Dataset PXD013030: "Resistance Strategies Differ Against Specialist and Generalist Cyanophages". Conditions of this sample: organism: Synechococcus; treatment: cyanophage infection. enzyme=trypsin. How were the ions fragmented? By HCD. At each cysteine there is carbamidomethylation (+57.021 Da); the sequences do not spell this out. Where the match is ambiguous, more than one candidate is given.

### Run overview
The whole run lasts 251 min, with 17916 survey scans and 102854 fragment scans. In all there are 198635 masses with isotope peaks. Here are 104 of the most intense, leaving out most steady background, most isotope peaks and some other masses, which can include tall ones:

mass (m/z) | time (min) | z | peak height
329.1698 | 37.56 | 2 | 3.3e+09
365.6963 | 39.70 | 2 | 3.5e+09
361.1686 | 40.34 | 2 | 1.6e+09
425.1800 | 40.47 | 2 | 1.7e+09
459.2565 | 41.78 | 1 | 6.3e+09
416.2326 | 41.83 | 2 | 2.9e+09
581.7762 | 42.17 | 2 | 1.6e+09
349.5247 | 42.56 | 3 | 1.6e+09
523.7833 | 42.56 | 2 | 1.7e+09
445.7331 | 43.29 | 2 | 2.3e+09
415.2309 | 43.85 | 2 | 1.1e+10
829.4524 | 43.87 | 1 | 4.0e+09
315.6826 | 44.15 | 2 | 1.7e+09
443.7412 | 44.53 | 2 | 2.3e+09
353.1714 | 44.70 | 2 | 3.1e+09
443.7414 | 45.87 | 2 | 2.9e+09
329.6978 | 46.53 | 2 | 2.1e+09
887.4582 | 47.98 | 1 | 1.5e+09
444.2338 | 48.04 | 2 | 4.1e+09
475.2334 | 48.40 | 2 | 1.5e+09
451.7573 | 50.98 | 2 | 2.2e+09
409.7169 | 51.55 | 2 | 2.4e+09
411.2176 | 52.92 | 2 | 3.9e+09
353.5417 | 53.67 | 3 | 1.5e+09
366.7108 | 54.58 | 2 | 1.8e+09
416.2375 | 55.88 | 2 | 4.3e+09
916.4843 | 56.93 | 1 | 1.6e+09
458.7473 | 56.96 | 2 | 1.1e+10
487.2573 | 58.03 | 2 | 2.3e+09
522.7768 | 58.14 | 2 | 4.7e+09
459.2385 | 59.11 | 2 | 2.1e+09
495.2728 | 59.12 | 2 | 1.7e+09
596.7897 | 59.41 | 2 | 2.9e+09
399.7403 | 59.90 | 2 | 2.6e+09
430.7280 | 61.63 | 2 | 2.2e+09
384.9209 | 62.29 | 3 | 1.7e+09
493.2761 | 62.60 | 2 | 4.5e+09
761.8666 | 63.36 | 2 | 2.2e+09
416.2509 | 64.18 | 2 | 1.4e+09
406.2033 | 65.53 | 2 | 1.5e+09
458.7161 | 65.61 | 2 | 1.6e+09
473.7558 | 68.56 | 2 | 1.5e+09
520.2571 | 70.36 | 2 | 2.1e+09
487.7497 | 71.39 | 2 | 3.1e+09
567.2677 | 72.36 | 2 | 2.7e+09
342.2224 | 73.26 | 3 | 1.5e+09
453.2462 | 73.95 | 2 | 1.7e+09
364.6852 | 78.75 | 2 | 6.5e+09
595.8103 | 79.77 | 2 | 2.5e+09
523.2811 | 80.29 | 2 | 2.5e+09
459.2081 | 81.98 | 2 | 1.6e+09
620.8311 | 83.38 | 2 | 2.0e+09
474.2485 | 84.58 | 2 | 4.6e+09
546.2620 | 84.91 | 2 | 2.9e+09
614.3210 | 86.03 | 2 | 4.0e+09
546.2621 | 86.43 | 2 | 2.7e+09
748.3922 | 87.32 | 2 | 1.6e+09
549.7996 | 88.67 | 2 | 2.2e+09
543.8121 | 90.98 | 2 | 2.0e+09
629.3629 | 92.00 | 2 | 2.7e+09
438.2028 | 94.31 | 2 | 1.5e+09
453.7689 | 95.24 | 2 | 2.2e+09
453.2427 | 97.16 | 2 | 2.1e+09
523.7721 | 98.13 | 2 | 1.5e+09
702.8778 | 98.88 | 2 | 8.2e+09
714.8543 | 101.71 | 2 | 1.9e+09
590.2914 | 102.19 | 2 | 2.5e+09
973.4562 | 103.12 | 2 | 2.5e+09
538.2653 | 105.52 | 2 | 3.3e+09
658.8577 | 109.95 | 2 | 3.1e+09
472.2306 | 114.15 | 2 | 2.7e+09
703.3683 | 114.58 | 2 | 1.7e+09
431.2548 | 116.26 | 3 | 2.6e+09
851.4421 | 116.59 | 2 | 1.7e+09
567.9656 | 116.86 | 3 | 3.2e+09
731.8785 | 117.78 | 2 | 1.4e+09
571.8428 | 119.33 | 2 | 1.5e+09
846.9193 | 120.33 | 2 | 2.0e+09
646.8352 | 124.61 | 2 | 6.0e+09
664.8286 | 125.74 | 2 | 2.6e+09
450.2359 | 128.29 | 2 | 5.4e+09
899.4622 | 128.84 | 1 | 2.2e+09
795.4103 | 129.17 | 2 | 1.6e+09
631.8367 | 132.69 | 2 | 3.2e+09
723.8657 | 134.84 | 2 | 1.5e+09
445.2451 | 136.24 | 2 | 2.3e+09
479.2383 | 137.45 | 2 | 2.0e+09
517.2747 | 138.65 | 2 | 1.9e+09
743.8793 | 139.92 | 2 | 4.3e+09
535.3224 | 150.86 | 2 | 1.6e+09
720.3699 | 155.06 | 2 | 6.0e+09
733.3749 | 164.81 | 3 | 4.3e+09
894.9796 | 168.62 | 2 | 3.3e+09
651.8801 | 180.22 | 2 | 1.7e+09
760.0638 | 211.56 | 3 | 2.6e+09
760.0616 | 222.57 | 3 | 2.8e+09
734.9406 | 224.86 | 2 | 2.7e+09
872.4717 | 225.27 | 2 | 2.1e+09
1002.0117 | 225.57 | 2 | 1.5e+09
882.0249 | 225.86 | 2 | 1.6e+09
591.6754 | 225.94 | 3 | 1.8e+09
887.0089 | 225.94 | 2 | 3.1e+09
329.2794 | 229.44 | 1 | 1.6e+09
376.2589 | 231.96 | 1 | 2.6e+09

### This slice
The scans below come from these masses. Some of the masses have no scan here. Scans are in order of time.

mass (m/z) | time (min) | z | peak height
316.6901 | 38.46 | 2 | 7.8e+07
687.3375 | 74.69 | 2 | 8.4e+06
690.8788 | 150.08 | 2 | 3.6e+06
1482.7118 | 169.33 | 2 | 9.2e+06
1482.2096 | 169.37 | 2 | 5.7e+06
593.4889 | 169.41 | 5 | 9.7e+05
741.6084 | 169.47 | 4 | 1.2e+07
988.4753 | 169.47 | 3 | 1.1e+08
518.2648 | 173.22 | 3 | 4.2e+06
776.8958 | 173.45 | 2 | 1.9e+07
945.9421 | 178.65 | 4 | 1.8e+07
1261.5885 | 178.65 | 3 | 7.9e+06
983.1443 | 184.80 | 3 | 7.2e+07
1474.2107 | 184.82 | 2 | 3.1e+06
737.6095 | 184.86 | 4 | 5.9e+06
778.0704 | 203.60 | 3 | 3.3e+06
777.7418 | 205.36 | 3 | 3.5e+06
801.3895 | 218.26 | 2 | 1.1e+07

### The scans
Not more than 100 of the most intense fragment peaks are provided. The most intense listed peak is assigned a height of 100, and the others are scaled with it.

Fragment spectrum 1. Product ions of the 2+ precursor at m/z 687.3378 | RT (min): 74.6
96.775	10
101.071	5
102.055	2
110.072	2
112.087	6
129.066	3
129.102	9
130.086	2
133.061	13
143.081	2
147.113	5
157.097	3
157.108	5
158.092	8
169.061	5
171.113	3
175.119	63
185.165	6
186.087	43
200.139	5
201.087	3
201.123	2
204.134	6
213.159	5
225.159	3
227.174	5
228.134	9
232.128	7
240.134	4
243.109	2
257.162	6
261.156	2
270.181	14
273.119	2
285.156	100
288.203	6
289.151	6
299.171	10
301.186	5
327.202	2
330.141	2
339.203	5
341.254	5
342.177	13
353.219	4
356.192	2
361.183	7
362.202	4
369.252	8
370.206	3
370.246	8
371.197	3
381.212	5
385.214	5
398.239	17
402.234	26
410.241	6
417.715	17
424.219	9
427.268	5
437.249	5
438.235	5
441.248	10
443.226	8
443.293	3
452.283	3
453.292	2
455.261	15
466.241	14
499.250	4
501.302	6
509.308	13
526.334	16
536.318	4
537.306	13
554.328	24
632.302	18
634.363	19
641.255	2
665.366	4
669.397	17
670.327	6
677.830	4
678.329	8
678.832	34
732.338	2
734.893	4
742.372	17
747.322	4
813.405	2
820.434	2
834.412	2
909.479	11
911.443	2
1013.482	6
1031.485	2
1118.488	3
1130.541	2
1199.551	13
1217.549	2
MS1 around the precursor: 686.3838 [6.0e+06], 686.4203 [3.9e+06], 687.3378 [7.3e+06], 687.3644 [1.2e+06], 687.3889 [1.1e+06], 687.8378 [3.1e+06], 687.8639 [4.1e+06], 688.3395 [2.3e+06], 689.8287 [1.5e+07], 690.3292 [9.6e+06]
Interpretation: no reliable match

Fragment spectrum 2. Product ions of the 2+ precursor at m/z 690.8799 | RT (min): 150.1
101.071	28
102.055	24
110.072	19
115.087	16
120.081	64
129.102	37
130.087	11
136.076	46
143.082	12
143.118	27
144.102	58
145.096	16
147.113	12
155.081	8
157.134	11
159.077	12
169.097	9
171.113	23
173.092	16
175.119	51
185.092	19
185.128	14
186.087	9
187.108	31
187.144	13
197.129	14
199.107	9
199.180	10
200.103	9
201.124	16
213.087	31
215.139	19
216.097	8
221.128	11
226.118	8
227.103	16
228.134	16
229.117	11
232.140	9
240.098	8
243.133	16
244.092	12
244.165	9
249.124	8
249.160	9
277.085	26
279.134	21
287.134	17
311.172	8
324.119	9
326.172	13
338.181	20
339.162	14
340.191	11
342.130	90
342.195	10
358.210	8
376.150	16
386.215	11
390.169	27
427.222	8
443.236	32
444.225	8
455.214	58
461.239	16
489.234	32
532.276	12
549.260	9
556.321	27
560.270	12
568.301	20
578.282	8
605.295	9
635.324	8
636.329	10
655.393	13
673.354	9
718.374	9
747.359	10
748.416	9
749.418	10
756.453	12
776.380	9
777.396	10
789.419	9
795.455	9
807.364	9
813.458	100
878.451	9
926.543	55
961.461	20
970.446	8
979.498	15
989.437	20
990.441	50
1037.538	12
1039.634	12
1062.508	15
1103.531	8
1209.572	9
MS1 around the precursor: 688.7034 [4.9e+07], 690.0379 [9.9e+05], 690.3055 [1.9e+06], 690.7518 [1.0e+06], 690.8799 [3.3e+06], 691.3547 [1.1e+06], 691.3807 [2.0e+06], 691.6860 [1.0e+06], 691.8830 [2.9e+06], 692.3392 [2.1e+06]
Interpretation: DPELIGTVIGPGGR
Conf.: very strong
Fragment annotation: 102.055: imm E, 175.119: y1, 185.092: a2, 213.087: b2, 232.140: y2, 324.119: b3-H2O, 342.130: b3, 386.215: y4, 427.222: a4, 443.236: y5, 455.214: b4, 556.321: y6, 568.301: b5, 655.393: y7, 795.455: y9-H2O, 813.458: y9, 926.543: y10, 1039.634: y11

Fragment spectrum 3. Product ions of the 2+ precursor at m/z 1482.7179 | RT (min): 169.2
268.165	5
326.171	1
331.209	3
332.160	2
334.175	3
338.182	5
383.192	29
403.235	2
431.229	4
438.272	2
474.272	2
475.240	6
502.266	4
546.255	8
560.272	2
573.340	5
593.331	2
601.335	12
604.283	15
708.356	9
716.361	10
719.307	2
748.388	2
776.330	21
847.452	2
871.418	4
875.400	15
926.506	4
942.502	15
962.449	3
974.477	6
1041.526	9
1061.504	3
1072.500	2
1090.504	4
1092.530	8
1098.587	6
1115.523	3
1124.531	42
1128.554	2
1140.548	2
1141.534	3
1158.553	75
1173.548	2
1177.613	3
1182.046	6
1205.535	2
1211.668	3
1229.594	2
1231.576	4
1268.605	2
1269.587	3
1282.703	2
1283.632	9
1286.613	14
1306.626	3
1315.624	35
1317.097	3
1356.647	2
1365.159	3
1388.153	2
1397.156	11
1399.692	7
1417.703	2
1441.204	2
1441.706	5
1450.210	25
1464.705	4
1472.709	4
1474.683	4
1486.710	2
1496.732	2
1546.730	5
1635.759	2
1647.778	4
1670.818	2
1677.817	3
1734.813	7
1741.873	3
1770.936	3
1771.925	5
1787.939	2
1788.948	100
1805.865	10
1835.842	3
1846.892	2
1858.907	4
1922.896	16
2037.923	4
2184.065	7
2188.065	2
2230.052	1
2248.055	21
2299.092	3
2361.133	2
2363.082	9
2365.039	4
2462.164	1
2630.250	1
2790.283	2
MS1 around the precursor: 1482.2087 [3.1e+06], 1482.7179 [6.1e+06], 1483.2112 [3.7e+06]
Interpretation: GIYPAVDPLDSTSTM[Oxidation]LQPSVVGDEHYR via the M+1 peak
Conf.: very strong
Fragment annotation: 268.165: int. PAV, 326.171: int. DPL, 332.160: int. YPA, 334.175: b3, 338.182: y2, 383.192: int. PAVD, 403.235: a4, 431.229: b4, 474.272: a5, 475.240: y3, 502.266: b5, 573.340: a6, 593.331: int. PAVDPL, 601.335: b6, 604.283: y4, 716.361: b7, 719.307: y5, 776.330: y6, 875.400: y7, 926.506: b9, 974.477: y8, 1041.526: b10, 1061.504: y9, 1092.530: y20-CH4SO(2+), 1115.523: y20-H2O(2+), 1124.531: y20(2+), 1128.554: b11, 1140.548: y10-H2O, 1141.534: y10-NH3, 1158.553: y10, 1182.046: y21(2+), 1229.594: b12, 1231.576: y22(2+), 1268.605: y11-H2O, 1269.587: y11-NH3, 1283.632: y24-CH4SO(2+), 1286.613: y11, 1306.626: y24-H2O(2+), 1315.624: y24(2+), 1365.159: y25-CH4SO(2+), 1388.153: y25-H2O(2+), 1397.156: y25(2+), 1399.692: y12, 1450.210: p-CH4SO(2+), 1546.730: y13, 1647.778: y14, 1670.818: y15-CH4SO, 1677.817: b16, 1734.813: y15, 1741.873: b17-CH4SO, 1805.865: b17, 1835.842: y16, 1922.896: y17, 2037.923: y18, 2184.065: y20-CH4SO, 2188.065: b21, 2230.052: y20-H2O, 2248.055: y20, 2299.092: y21-CH4SO, 2363.082: y21, 2462.164: y22, 2630.250: y24

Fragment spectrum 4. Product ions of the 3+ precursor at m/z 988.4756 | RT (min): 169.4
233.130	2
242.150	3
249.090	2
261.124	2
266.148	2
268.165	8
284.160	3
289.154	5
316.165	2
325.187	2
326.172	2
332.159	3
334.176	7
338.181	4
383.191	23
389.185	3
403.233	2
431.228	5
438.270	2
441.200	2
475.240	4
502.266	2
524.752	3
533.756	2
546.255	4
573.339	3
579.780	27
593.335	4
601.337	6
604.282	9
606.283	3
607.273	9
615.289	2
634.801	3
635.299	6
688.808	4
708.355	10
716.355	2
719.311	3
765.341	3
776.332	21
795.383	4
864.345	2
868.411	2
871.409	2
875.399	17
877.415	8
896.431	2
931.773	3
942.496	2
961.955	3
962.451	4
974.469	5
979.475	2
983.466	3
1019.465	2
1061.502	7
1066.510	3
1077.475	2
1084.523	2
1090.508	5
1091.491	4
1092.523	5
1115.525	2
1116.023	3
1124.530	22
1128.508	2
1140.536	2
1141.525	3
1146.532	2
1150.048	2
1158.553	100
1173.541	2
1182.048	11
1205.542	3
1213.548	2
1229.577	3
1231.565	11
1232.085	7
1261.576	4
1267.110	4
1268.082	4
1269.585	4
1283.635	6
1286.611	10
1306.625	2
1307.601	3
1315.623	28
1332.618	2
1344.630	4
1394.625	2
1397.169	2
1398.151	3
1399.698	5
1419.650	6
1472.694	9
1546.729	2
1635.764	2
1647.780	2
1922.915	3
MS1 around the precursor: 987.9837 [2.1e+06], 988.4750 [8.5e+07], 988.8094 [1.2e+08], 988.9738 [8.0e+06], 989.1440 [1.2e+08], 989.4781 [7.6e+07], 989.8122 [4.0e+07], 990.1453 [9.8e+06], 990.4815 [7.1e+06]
Interpretation: GIYPAVDPLDSTSTM[Oxidation]LQPSVVGDEHYR
Conf.: very strong
Fragment annotation: 233.130: int. YP-CO, 242.150: int. LQ, 249.090: int. TM[Oxidation], 261.124: int. YP, 266.148: int. PSV-H2O, 268.165: int. PAV, 284.160: int. PSV, 316.165: b3-H2O, 326.172: int. DPL, 332.159: int. YPA, 334.176: b3, 338.181: y2, 383.191: int. PAVD, 389.185: int. M[Oxidation]LQ, 403.233: a4, 431.228: b4, 441.200: int. DPLD, 475.240: y3, 502.266: b5, 573.339: a6, 579.780: y10(2+), 601.337: b6, 604.282: y4, 634.801: y11-H2O(2+), 635.299: y11-NH3(2+), 716.355: b7, 719.311: y5, 776.332: y6, 875.399: y7, 877.415: y24(3+), 931.773: y25(3+), 961.955: y17(2+), 962.451: y17(2+) isotope, 974.469: y8, 1019.465: y18(2+), 1061.502: y9, 1115.525: y20-H2O(2+), 1116.023: y20-NH3(2+), 1124.530: y20(2+), 1140.536: y10-H2O, 1141.525: y10-NH3, 1150.048: y21-CH4SO(2+), 1158.553: y10, 1173.541: y21-NH3(2+), 1182.048: y21(2+), 1269.585: y11-NH3, 1286.611: y11, 1306.625: y24-H2O(2+), 1315.623: y24(2+), 1399.698: y12, 1546.729: y13, 1647.780: y14

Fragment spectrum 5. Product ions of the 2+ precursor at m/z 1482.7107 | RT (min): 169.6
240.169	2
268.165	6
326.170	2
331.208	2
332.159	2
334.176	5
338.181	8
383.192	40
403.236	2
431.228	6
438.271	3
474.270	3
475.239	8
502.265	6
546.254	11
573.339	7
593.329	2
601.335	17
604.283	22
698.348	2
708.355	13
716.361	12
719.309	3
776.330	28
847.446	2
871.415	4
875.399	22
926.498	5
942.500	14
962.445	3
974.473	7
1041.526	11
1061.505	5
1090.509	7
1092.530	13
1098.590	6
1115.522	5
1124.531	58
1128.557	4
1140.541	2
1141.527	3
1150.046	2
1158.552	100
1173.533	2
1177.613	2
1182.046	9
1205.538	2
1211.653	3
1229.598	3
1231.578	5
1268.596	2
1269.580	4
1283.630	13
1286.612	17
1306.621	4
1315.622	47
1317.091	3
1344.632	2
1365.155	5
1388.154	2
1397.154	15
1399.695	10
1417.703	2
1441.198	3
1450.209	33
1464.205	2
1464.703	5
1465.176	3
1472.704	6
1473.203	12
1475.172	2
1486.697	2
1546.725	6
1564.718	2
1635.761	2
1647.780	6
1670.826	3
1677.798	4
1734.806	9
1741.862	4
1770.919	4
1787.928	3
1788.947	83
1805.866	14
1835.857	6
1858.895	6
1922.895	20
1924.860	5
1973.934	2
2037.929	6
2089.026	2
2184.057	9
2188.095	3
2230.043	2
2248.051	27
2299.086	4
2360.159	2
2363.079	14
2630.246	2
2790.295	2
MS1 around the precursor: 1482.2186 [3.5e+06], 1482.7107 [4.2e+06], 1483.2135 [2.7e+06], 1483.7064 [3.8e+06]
Interpretation: GIYPAVDPLDSTSTM[Oxidation]LQPSVVGDEHYR via the M+1 peak
Conf.: very strong
Fragment annotation: 268.165: int. PAV, 326.170: int. DPL, 332.159: int. YPA, 334.176: b3, 338.181: y2, 383.192: int. PAVD, 403.236: a4, 431.228: b4, 474.270: a5, 475.239: y3, 502.265: b5, 573.339: a6, 593.329: int. PAVDPL, 601.335: b6, 604.283: y4, 698.348: b7-H2O, 716.361: b7, 719.309: y5, 776.330: y6, 875.399: y7, 926.498: b9, 974.473: y8, 1041.526: b10, 1061.505: y9, 1092.530: y20-CH4SO(2+), 1115.522: y20-H2O(2+), 1124.531: y20(2+), 1128.557: b11, 1140.541: y10-H2O, 1141.527: y10-NH3, 1150.046: y21-CH4SO(2+), 1158.552: y10, 1173.533: y21-NH3(2+), 1182.046: y21(2+), 1229.598: b12, 1231.578: y22(2+), 1268.596: y11-H2O, 1269.580: y11-NH3, 1283.630: y24-CH4SO(2+), 1286.612: y11, 1306.621: y24-H2O(2+), 1315.622: y24(2+), 1365.155: y25-CH4SO(2+), 1388.154: y25-H2O(2+), 1397.154: y25(2+), 1399.695: y12, 1450.209: p-CH4SO(2+), 1473.203: p-H2O(2+), 1546.725: y13, 1564.718: b15, 1647.780: y14, 1677.798: b16, 1734.806: y15, 1741.862: b17-CH4SO, 1805.866: b17, 1835.857: y16, 1858.895: y17-CH4SO, 1922.895: y17, 2037.929: y18, 2089.026: b20, 2184.057: y20-CH4SO, 2188.095: b21, 2230.043: y20-H2O, 2248.051: y20, 2299.086: y21-CH4SO, 2363.079: y21, 2630.246: y24

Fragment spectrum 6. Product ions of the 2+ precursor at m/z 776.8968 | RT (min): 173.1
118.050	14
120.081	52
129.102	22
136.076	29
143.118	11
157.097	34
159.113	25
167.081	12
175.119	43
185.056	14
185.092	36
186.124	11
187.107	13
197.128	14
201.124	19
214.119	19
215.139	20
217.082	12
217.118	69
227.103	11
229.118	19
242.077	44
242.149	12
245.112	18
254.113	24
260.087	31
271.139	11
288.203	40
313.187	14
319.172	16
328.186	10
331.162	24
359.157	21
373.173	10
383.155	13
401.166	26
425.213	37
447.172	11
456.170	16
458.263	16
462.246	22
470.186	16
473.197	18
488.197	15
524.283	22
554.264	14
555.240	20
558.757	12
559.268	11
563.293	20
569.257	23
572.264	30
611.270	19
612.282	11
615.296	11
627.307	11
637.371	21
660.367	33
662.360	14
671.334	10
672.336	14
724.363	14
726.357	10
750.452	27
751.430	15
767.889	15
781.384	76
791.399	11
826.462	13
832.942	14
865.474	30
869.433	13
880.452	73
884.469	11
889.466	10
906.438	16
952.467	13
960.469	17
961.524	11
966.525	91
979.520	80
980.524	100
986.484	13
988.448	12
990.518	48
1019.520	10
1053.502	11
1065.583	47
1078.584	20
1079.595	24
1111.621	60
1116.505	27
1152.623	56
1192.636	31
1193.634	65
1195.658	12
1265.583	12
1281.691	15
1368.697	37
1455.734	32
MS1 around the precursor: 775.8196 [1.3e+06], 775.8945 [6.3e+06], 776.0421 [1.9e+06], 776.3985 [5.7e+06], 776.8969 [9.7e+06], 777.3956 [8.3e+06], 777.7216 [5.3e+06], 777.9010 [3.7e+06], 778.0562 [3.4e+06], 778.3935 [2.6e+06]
Interpretation: DSGVDVVVGLYEGSR via the M+1 peak
Conf.: strong
Fragment annotation: 136.076: imm Y, 175.119: y1, 185.056: b2-H2O, 242.077: b3-H2O, 260.087: b3, 319.172: y3, 331.162: a4, 359.157: b4, 456.170: b5-H2O, 555.240: b6-H2O, 724.363: y6, 781.384: y7, 880.452: y8, 979.520: y9, 980.524: y9 isotope, 1078.584: y10, 1079.595: y10 isotope

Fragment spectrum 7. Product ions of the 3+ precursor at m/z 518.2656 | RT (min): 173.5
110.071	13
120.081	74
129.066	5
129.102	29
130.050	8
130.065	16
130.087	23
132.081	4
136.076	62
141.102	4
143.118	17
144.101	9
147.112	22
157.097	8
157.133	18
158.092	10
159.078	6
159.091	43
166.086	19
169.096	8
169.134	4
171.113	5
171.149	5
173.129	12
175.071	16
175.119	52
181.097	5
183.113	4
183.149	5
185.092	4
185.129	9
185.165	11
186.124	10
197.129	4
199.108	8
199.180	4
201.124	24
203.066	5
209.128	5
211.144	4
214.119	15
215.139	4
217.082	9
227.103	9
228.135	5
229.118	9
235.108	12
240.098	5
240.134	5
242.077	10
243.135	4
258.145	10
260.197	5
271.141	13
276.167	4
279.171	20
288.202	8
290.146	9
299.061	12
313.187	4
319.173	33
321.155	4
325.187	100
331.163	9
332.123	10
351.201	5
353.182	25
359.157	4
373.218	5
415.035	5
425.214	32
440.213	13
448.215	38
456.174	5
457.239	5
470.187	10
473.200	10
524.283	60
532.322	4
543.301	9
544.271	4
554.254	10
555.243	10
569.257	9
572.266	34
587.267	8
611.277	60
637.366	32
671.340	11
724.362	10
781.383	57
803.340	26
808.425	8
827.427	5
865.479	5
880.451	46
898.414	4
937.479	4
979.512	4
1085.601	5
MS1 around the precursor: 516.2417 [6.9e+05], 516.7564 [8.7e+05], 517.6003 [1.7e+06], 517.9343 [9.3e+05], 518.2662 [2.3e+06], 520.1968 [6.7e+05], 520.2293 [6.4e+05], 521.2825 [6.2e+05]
Interpretation: DSGVDVVVGLYEGSR via the M+1 peak
Conf.: strong
Fragment annotation: 136.076: imm Y, 158.092: y1-NH3, 175.071: a2, 175.119: y1, 203.066: b2, 242.077: b3-H2O, 319.173: y3, 331.163: a4, 359.157: b4, 448.215: y4, 456.174: b5-H2O, 555.243: b6-H2O, 611.277: y5, 724.362: y6, 781.383: y7, 880.451: y8, 979.512: y9

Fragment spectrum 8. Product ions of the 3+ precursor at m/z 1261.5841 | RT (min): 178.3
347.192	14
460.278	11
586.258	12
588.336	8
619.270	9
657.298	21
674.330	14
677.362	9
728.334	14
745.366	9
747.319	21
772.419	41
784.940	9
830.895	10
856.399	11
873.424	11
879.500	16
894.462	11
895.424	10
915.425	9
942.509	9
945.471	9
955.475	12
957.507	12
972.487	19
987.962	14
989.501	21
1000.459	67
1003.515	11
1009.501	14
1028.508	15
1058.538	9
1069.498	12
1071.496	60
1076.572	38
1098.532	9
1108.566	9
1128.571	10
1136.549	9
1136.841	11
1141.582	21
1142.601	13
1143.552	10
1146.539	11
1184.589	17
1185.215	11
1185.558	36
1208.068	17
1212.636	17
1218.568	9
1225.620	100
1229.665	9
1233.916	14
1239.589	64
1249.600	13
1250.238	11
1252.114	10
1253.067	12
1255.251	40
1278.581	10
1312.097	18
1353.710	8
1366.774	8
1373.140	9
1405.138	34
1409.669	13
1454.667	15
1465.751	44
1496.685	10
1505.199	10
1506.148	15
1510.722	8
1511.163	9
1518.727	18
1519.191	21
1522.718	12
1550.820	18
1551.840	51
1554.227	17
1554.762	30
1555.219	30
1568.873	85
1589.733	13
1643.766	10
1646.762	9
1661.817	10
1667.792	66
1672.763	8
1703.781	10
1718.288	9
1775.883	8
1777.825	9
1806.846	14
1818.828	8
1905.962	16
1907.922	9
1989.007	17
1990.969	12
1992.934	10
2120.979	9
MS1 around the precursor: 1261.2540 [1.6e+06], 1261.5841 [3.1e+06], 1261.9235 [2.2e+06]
Interpretation: AGVFNNAAQVWNHSFYWQ[Deamidated]CMKPGGGGAPTGELAEK via the M+2 peak
Conf.: strong
Fragment annotation: 347.192: y3, 460.278: y4, 586.258: b6-NH3, 657.298: b7-NH3, 674.330: b7, 728.334: b8-NH3, 745.366: b8, 856.399: b9-NH3, 873.424: b9, 895.424: b16-NH3(2+), 955.475: b10-NH3, 972.487: b10, 987.962: y19(2+), 1069.498: y20(2+), 1143.552: y13, 1185.215: y32(3+), 1185.558: y32(3+) isotope, 1255.251: p-NH3(3+), 1312.097: y24(2+), 1405.138: b25(2+), 1409.669: b13, 1454.667: y26(2+), 1496.685: b14, 1554.227: y28(2+), 1589.733: y29(2+), 1643.766: b15, 1646.762: y30(2+), 1703.781: y31(2+), 1806.846: b16, 1992.934: b17, 2120.979: y20-NH3

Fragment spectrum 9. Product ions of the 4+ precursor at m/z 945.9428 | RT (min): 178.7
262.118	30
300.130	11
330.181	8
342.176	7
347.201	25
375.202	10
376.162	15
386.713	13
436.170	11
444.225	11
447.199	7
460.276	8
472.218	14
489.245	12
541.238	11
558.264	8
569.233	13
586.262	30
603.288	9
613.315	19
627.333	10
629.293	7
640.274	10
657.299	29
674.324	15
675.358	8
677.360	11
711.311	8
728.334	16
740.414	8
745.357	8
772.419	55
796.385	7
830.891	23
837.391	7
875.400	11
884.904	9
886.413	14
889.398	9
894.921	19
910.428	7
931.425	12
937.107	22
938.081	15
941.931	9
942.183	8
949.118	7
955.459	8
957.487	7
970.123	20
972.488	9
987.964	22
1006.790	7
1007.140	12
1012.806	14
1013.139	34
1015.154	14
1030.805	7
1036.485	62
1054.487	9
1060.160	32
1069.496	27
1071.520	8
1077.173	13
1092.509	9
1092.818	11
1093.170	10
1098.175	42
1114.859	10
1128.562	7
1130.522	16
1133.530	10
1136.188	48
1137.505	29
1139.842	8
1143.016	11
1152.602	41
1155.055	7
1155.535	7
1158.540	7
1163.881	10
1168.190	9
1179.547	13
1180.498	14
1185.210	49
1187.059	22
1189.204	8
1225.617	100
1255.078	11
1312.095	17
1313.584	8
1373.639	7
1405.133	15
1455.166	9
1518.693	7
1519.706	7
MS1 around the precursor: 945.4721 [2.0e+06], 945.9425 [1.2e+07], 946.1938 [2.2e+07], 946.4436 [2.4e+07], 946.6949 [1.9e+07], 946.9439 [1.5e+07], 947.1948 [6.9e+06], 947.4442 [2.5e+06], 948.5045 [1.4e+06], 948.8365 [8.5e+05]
Interpretation: none found

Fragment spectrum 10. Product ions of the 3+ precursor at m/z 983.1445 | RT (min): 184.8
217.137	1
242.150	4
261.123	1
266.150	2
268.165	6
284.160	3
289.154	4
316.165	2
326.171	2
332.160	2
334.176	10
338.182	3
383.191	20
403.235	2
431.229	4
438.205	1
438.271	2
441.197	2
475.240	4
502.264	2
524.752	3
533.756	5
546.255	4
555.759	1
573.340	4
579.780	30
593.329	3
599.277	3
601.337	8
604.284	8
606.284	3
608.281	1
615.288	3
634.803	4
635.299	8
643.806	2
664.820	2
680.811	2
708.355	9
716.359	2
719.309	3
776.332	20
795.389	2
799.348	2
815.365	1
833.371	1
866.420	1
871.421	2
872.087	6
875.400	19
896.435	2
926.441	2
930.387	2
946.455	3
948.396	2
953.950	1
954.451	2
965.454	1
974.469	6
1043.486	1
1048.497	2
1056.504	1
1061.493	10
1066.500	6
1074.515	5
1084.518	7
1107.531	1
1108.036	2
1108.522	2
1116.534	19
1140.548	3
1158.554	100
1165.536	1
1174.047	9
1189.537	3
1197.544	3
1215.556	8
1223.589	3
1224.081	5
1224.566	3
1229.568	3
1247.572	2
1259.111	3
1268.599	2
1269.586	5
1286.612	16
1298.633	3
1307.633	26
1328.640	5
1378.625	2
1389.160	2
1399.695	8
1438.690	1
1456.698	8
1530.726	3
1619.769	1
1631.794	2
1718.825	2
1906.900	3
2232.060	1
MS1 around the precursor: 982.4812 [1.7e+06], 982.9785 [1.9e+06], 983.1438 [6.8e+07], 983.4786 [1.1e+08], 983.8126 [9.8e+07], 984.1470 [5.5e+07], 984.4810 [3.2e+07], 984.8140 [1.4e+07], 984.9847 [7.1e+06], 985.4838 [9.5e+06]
Compared with scan 4, the neutral mass is about 15.99 Da lighter. The peaks in common include that scan's y6, y7, y8, y9, y10, y10(2+), y11 and y12. Moved by the same mass, divided by the ion's charge: scan 4's y13 to 1530.726, y14 to 1631.794, y17(2+) to 953.950, y20(2+) to 1116.534, y21(2+) to 1174.047.
Interpretation: GIYPAVDPLDSTSTMLQPSVVGDEHYR
Conf.: very strong
Fragment annotation: 242.150: int. LQ, 261.123: int. YP, 266.150: int. PSV-H2O, 268.165: int. PAV, 284.160: int. PSV, 316.165: b3-H2O, 326.171: int. DPL, 332.160: int. YPA, 334.176: b3, 338.182: y2, 383.191: int. PAVD, 403.235: a4, 431.229: b4, 438.205: y7(2+), 441.197: int. DPLD, 475.240: y3, 502.264: b5, 573.340: a6, 579.780: y10(2+), 593.329: int. PAVDPL, 601.337: b6, 604.284: y4, 634.803: y11-H2O(2+), 635.299: y11-NH3(2+), 643.806: y11(2+), 716.359: b7, 719.309: y5, 776.332: y6, 872.087: y24(3+), 875.400: y7, 926.441: y25(3+), 953.950: y17(2+), 954.451: y17(2+) isotope, 974.469: y8, 1043.486: y9-H2O, 1061.493: y9, 1107.531: y20-H2O(2+), 1108.036: y20-H2O(2+) isotope, 1116.534: y20(2+), 1140.548: y10-H2O, 1158.554: y10, 1165.536: y21-NH3(2+), 1174.047: y21(2+), 1223.589: y22(2+), 1224.081: y22(2+) isotope, 1259.111: y23(2+), 1268.599: y11-H2O, 1269.586: y11-NH3, 1286.612: y11, 1298.633: b13-H2O, 1307.633: y24(2+), 1378.625: b26-NH3(2+), 1389.160: y25(2+), 1399.695: y12, 1530.726: y13, 1631.794: y14, 1718.825: y15, 1906.900: y17, 2232.060: y20

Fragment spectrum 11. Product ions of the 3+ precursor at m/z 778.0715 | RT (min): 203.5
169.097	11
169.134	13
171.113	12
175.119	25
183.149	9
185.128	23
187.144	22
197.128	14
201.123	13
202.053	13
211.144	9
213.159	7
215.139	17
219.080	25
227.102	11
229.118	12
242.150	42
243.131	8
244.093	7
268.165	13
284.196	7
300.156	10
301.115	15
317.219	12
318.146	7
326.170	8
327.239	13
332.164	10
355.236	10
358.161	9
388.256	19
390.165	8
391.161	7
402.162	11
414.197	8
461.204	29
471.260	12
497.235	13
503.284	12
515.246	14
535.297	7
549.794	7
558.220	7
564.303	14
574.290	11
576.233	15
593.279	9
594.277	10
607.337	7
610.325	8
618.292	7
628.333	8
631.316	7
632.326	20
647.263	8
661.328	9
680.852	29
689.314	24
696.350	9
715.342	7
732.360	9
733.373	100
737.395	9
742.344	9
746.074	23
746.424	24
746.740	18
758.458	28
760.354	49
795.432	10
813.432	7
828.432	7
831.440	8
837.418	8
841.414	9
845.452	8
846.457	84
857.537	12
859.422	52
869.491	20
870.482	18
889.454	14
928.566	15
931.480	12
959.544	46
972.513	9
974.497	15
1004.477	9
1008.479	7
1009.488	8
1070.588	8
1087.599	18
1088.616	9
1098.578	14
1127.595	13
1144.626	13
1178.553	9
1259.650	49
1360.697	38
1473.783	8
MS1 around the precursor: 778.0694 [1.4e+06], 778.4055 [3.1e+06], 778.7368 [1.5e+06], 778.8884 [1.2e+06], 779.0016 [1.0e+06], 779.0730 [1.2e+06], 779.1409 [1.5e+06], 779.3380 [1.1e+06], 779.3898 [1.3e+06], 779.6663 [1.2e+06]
Interpretation: AM[Oxidation]LEDIAVLTN[Deamidated]GQLITEDAGLK
Conf.: very strong
Fragment annotation: 171.113: int. AV, 185.128: int. IA, 187.144: int. LT-CO, 197.128: int. LT-H2O, 201.123: int. DI-CO, 213.159: int. VL, 215.139: int. LT, 219.080: b2, 229.118: int. DI, 242.150: int. QL, 244.093: int. DAG, 268.165: b3-CH4SO, 284.196: int. IAV, 300.156: int. DIA, 301.115: int. N[Deamidated]GQ, 317.219: y3, 332.164: b3, 355.236: int. QLI, 358.161: int. LED, 388.256: y4, 402.162: int. TN[Deamidated]GQ, 414.197: int. N[Deamidated]GQL, 461.204: b4, 503.284: y5, 535.297: y10-H2O(2+), 558.220: b5-H2O, 564.303: y11-NH3(2+), 576.233: b5, 632.326: y6, 661.328: a6, 680.852: y13(2+), 689.314: b6, 732.360: a7, 733.373: y7, 737.395: y14(2+), 742.344: b7-H2O, 760.354: b7, 841.414: b8-H2O, 846.457: y8, 859.422: b8, 870.482: y17-NH3(2+), 959.544: y9, 972.513: b9, 1087.599: y10, 1127.595: y11-NH3, 1144.626: y11, 1259.650: y12, 1360.697: y13, 1473.783: y14

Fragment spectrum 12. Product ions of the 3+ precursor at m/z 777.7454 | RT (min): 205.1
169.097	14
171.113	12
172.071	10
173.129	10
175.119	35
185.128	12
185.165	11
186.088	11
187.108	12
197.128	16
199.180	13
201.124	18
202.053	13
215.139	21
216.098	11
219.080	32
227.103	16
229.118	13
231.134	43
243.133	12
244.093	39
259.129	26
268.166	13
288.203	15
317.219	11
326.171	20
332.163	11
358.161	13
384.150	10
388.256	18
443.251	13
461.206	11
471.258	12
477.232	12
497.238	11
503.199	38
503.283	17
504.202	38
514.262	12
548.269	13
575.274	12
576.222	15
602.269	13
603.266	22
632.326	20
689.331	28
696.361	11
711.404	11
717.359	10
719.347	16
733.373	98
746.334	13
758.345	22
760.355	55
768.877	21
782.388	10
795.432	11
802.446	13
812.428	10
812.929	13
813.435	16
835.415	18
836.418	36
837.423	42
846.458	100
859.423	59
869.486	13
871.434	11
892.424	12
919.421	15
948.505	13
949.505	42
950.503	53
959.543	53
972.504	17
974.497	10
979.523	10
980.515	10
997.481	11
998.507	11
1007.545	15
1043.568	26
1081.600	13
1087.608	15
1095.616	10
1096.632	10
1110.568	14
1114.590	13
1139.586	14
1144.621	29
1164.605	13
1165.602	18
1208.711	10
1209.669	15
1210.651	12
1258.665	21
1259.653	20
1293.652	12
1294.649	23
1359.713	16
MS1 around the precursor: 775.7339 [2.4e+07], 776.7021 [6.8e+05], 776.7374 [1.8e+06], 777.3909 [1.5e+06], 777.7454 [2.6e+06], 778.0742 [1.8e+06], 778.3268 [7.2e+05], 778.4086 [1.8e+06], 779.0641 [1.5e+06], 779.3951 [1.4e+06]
Against scan 11, this peptide measures about 0.98 Da lighter. Recurring here: that scan's y4, y5, y6, y7, y8, y9, y10 and y11. Moved by the same mass: that scan's y12 to 1258.665, y13 to 1359.713.
Interpretation: AM[Oxidation]LEDIAVLTNGQLITEDAGLK
Conf.: very strong
Fragment annotation: 219.080: b2, 244.093: int. DAG, 268.166: b3-CH4SO, 317.219: y3, 332.163: b3, 358.161: int. LED, 388.256: y4, 461.206: b4, 503.283: y5, 632.326: y6, 696.361: b7-CH4SO, 733.373: y7, 760.355: b7, 813.435: y16-NH3(2+), 846.458: y8, 859.423: b8, 869.486: y17-H2O(2+), 959.543: y9, 972.504: b9, 1087.608: y10, 1144.621: y11, 1258.665: y12, 1359.713: y13

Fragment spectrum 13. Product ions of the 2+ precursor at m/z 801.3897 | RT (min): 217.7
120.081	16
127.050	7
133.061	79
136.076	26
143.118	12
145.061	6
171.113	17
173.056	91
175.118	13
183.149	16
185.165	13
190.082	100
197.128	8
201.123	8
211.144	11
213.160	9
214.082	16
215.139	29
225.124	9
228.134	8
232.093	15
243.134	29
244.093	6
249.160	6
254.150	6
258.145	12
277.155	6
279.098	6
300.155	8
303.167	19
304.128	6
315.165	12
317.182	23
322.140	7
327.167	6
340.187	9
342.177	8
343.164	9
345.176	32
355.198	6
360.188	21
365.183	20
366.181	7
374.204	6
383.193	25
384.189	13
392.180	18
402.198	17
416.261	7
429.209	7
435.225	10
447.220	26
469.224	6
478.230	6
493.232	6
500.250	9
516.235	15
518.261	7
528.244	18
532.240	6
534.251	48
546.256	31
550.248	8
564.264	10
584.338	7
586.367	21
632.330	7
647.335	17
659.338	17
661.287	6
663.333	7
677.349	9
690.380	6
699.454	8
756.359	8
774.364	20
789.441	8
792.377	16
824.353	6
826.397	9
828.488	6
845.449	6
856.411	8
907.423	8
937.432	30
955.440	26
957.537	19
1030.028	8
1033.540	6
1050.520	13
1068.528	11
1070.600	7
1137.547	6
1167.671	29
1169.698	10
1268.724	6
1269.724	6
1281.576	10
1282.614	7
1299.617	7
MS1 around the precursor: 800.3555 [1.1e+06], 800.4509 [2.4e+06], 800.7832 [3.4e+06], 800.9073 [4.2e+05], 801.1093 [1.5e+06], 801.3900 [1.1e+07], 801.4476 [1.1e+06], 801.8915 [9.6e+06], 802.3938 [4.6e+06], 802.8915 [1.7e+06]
Interpretation: LM[Oxidation]LCLYDPEIYR
Conf.: weak
Fragment annotation: 136.076: imm Y, 175.118: y1, 197.128: b2-CH4SO, 374.204: b3, 469.224: y7-H2O(2+), 478.230: y7(2+), 516.235: b4-H2O, 534.251: b4, 647.335: b5, 659.338: y5-H2O, 677.349: y5, 774.364: y6-H2O, 792.377: y6, 907.423: b7-H2O, 937.432: y7-H2O, 955.440: y7, 1050.520: y8-H2O, 1068.528: y8

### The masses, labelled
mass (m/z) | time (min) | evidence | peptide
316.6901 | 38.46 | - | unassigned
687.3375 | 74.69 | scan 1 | unassigned
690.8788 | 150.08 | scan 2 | DPELIGTVIGPGGR
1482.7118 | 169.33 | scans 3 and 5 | GIYPAVDPLDSTSTM[Oxidation]LQPSVVGDEHYR via the M+1 peak
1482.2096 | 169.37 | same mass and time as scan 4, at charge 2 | GIYPAVDPLDSTSTM[Oxidation]LQPSVVGDEHYR
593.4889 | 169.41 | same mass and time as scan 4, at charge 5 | GIYPAVDPLDSTSTM[Oxidation]LQPSVVGDEHYR
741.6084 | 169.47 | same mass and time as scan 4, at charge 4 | GIYPAVDPLDSTSTM[Oxidation]LQPSVVGDEHYR
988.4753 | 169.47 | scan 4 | GIYPAVDPLDSTSTM[Oxidation]LQPSVVGDEHYR
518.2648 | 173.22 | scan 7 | DSGVDVVVGLYEGSR via the M+1 peak
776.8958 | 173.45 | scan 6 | DSGVDVVVGLYEGSR via the M+1 peak
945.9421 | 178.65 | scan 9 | unassigned
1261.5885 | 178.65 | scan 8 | AGVFNNAAQVWNHSFYWQ[Deamidated]CMKPGGGGAPTGELAEK via the M+2 peak
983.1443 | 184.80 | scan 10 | GIYPAVDPLDSTSTMLQPSVVGDEHYR
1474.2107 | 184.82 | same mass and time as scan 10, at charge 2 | GIYPAVDPLDSTSTMLQPSVVGDEHYR
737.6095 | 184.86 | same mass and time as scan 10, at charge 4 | GIYPAVDPLDSTSTMLQPSVVGDEHYR
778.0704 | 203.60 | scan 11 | AM[Oxidation]LEDIAVLTN[Deamidated]GQLITEDAGLK
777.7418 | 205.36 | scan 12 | AM[Oxidation]LEDIAVLTNGQLITEDAGLK
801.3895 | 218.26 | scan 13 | LM[Oxidation]LCLYDPEIYR (only a guess)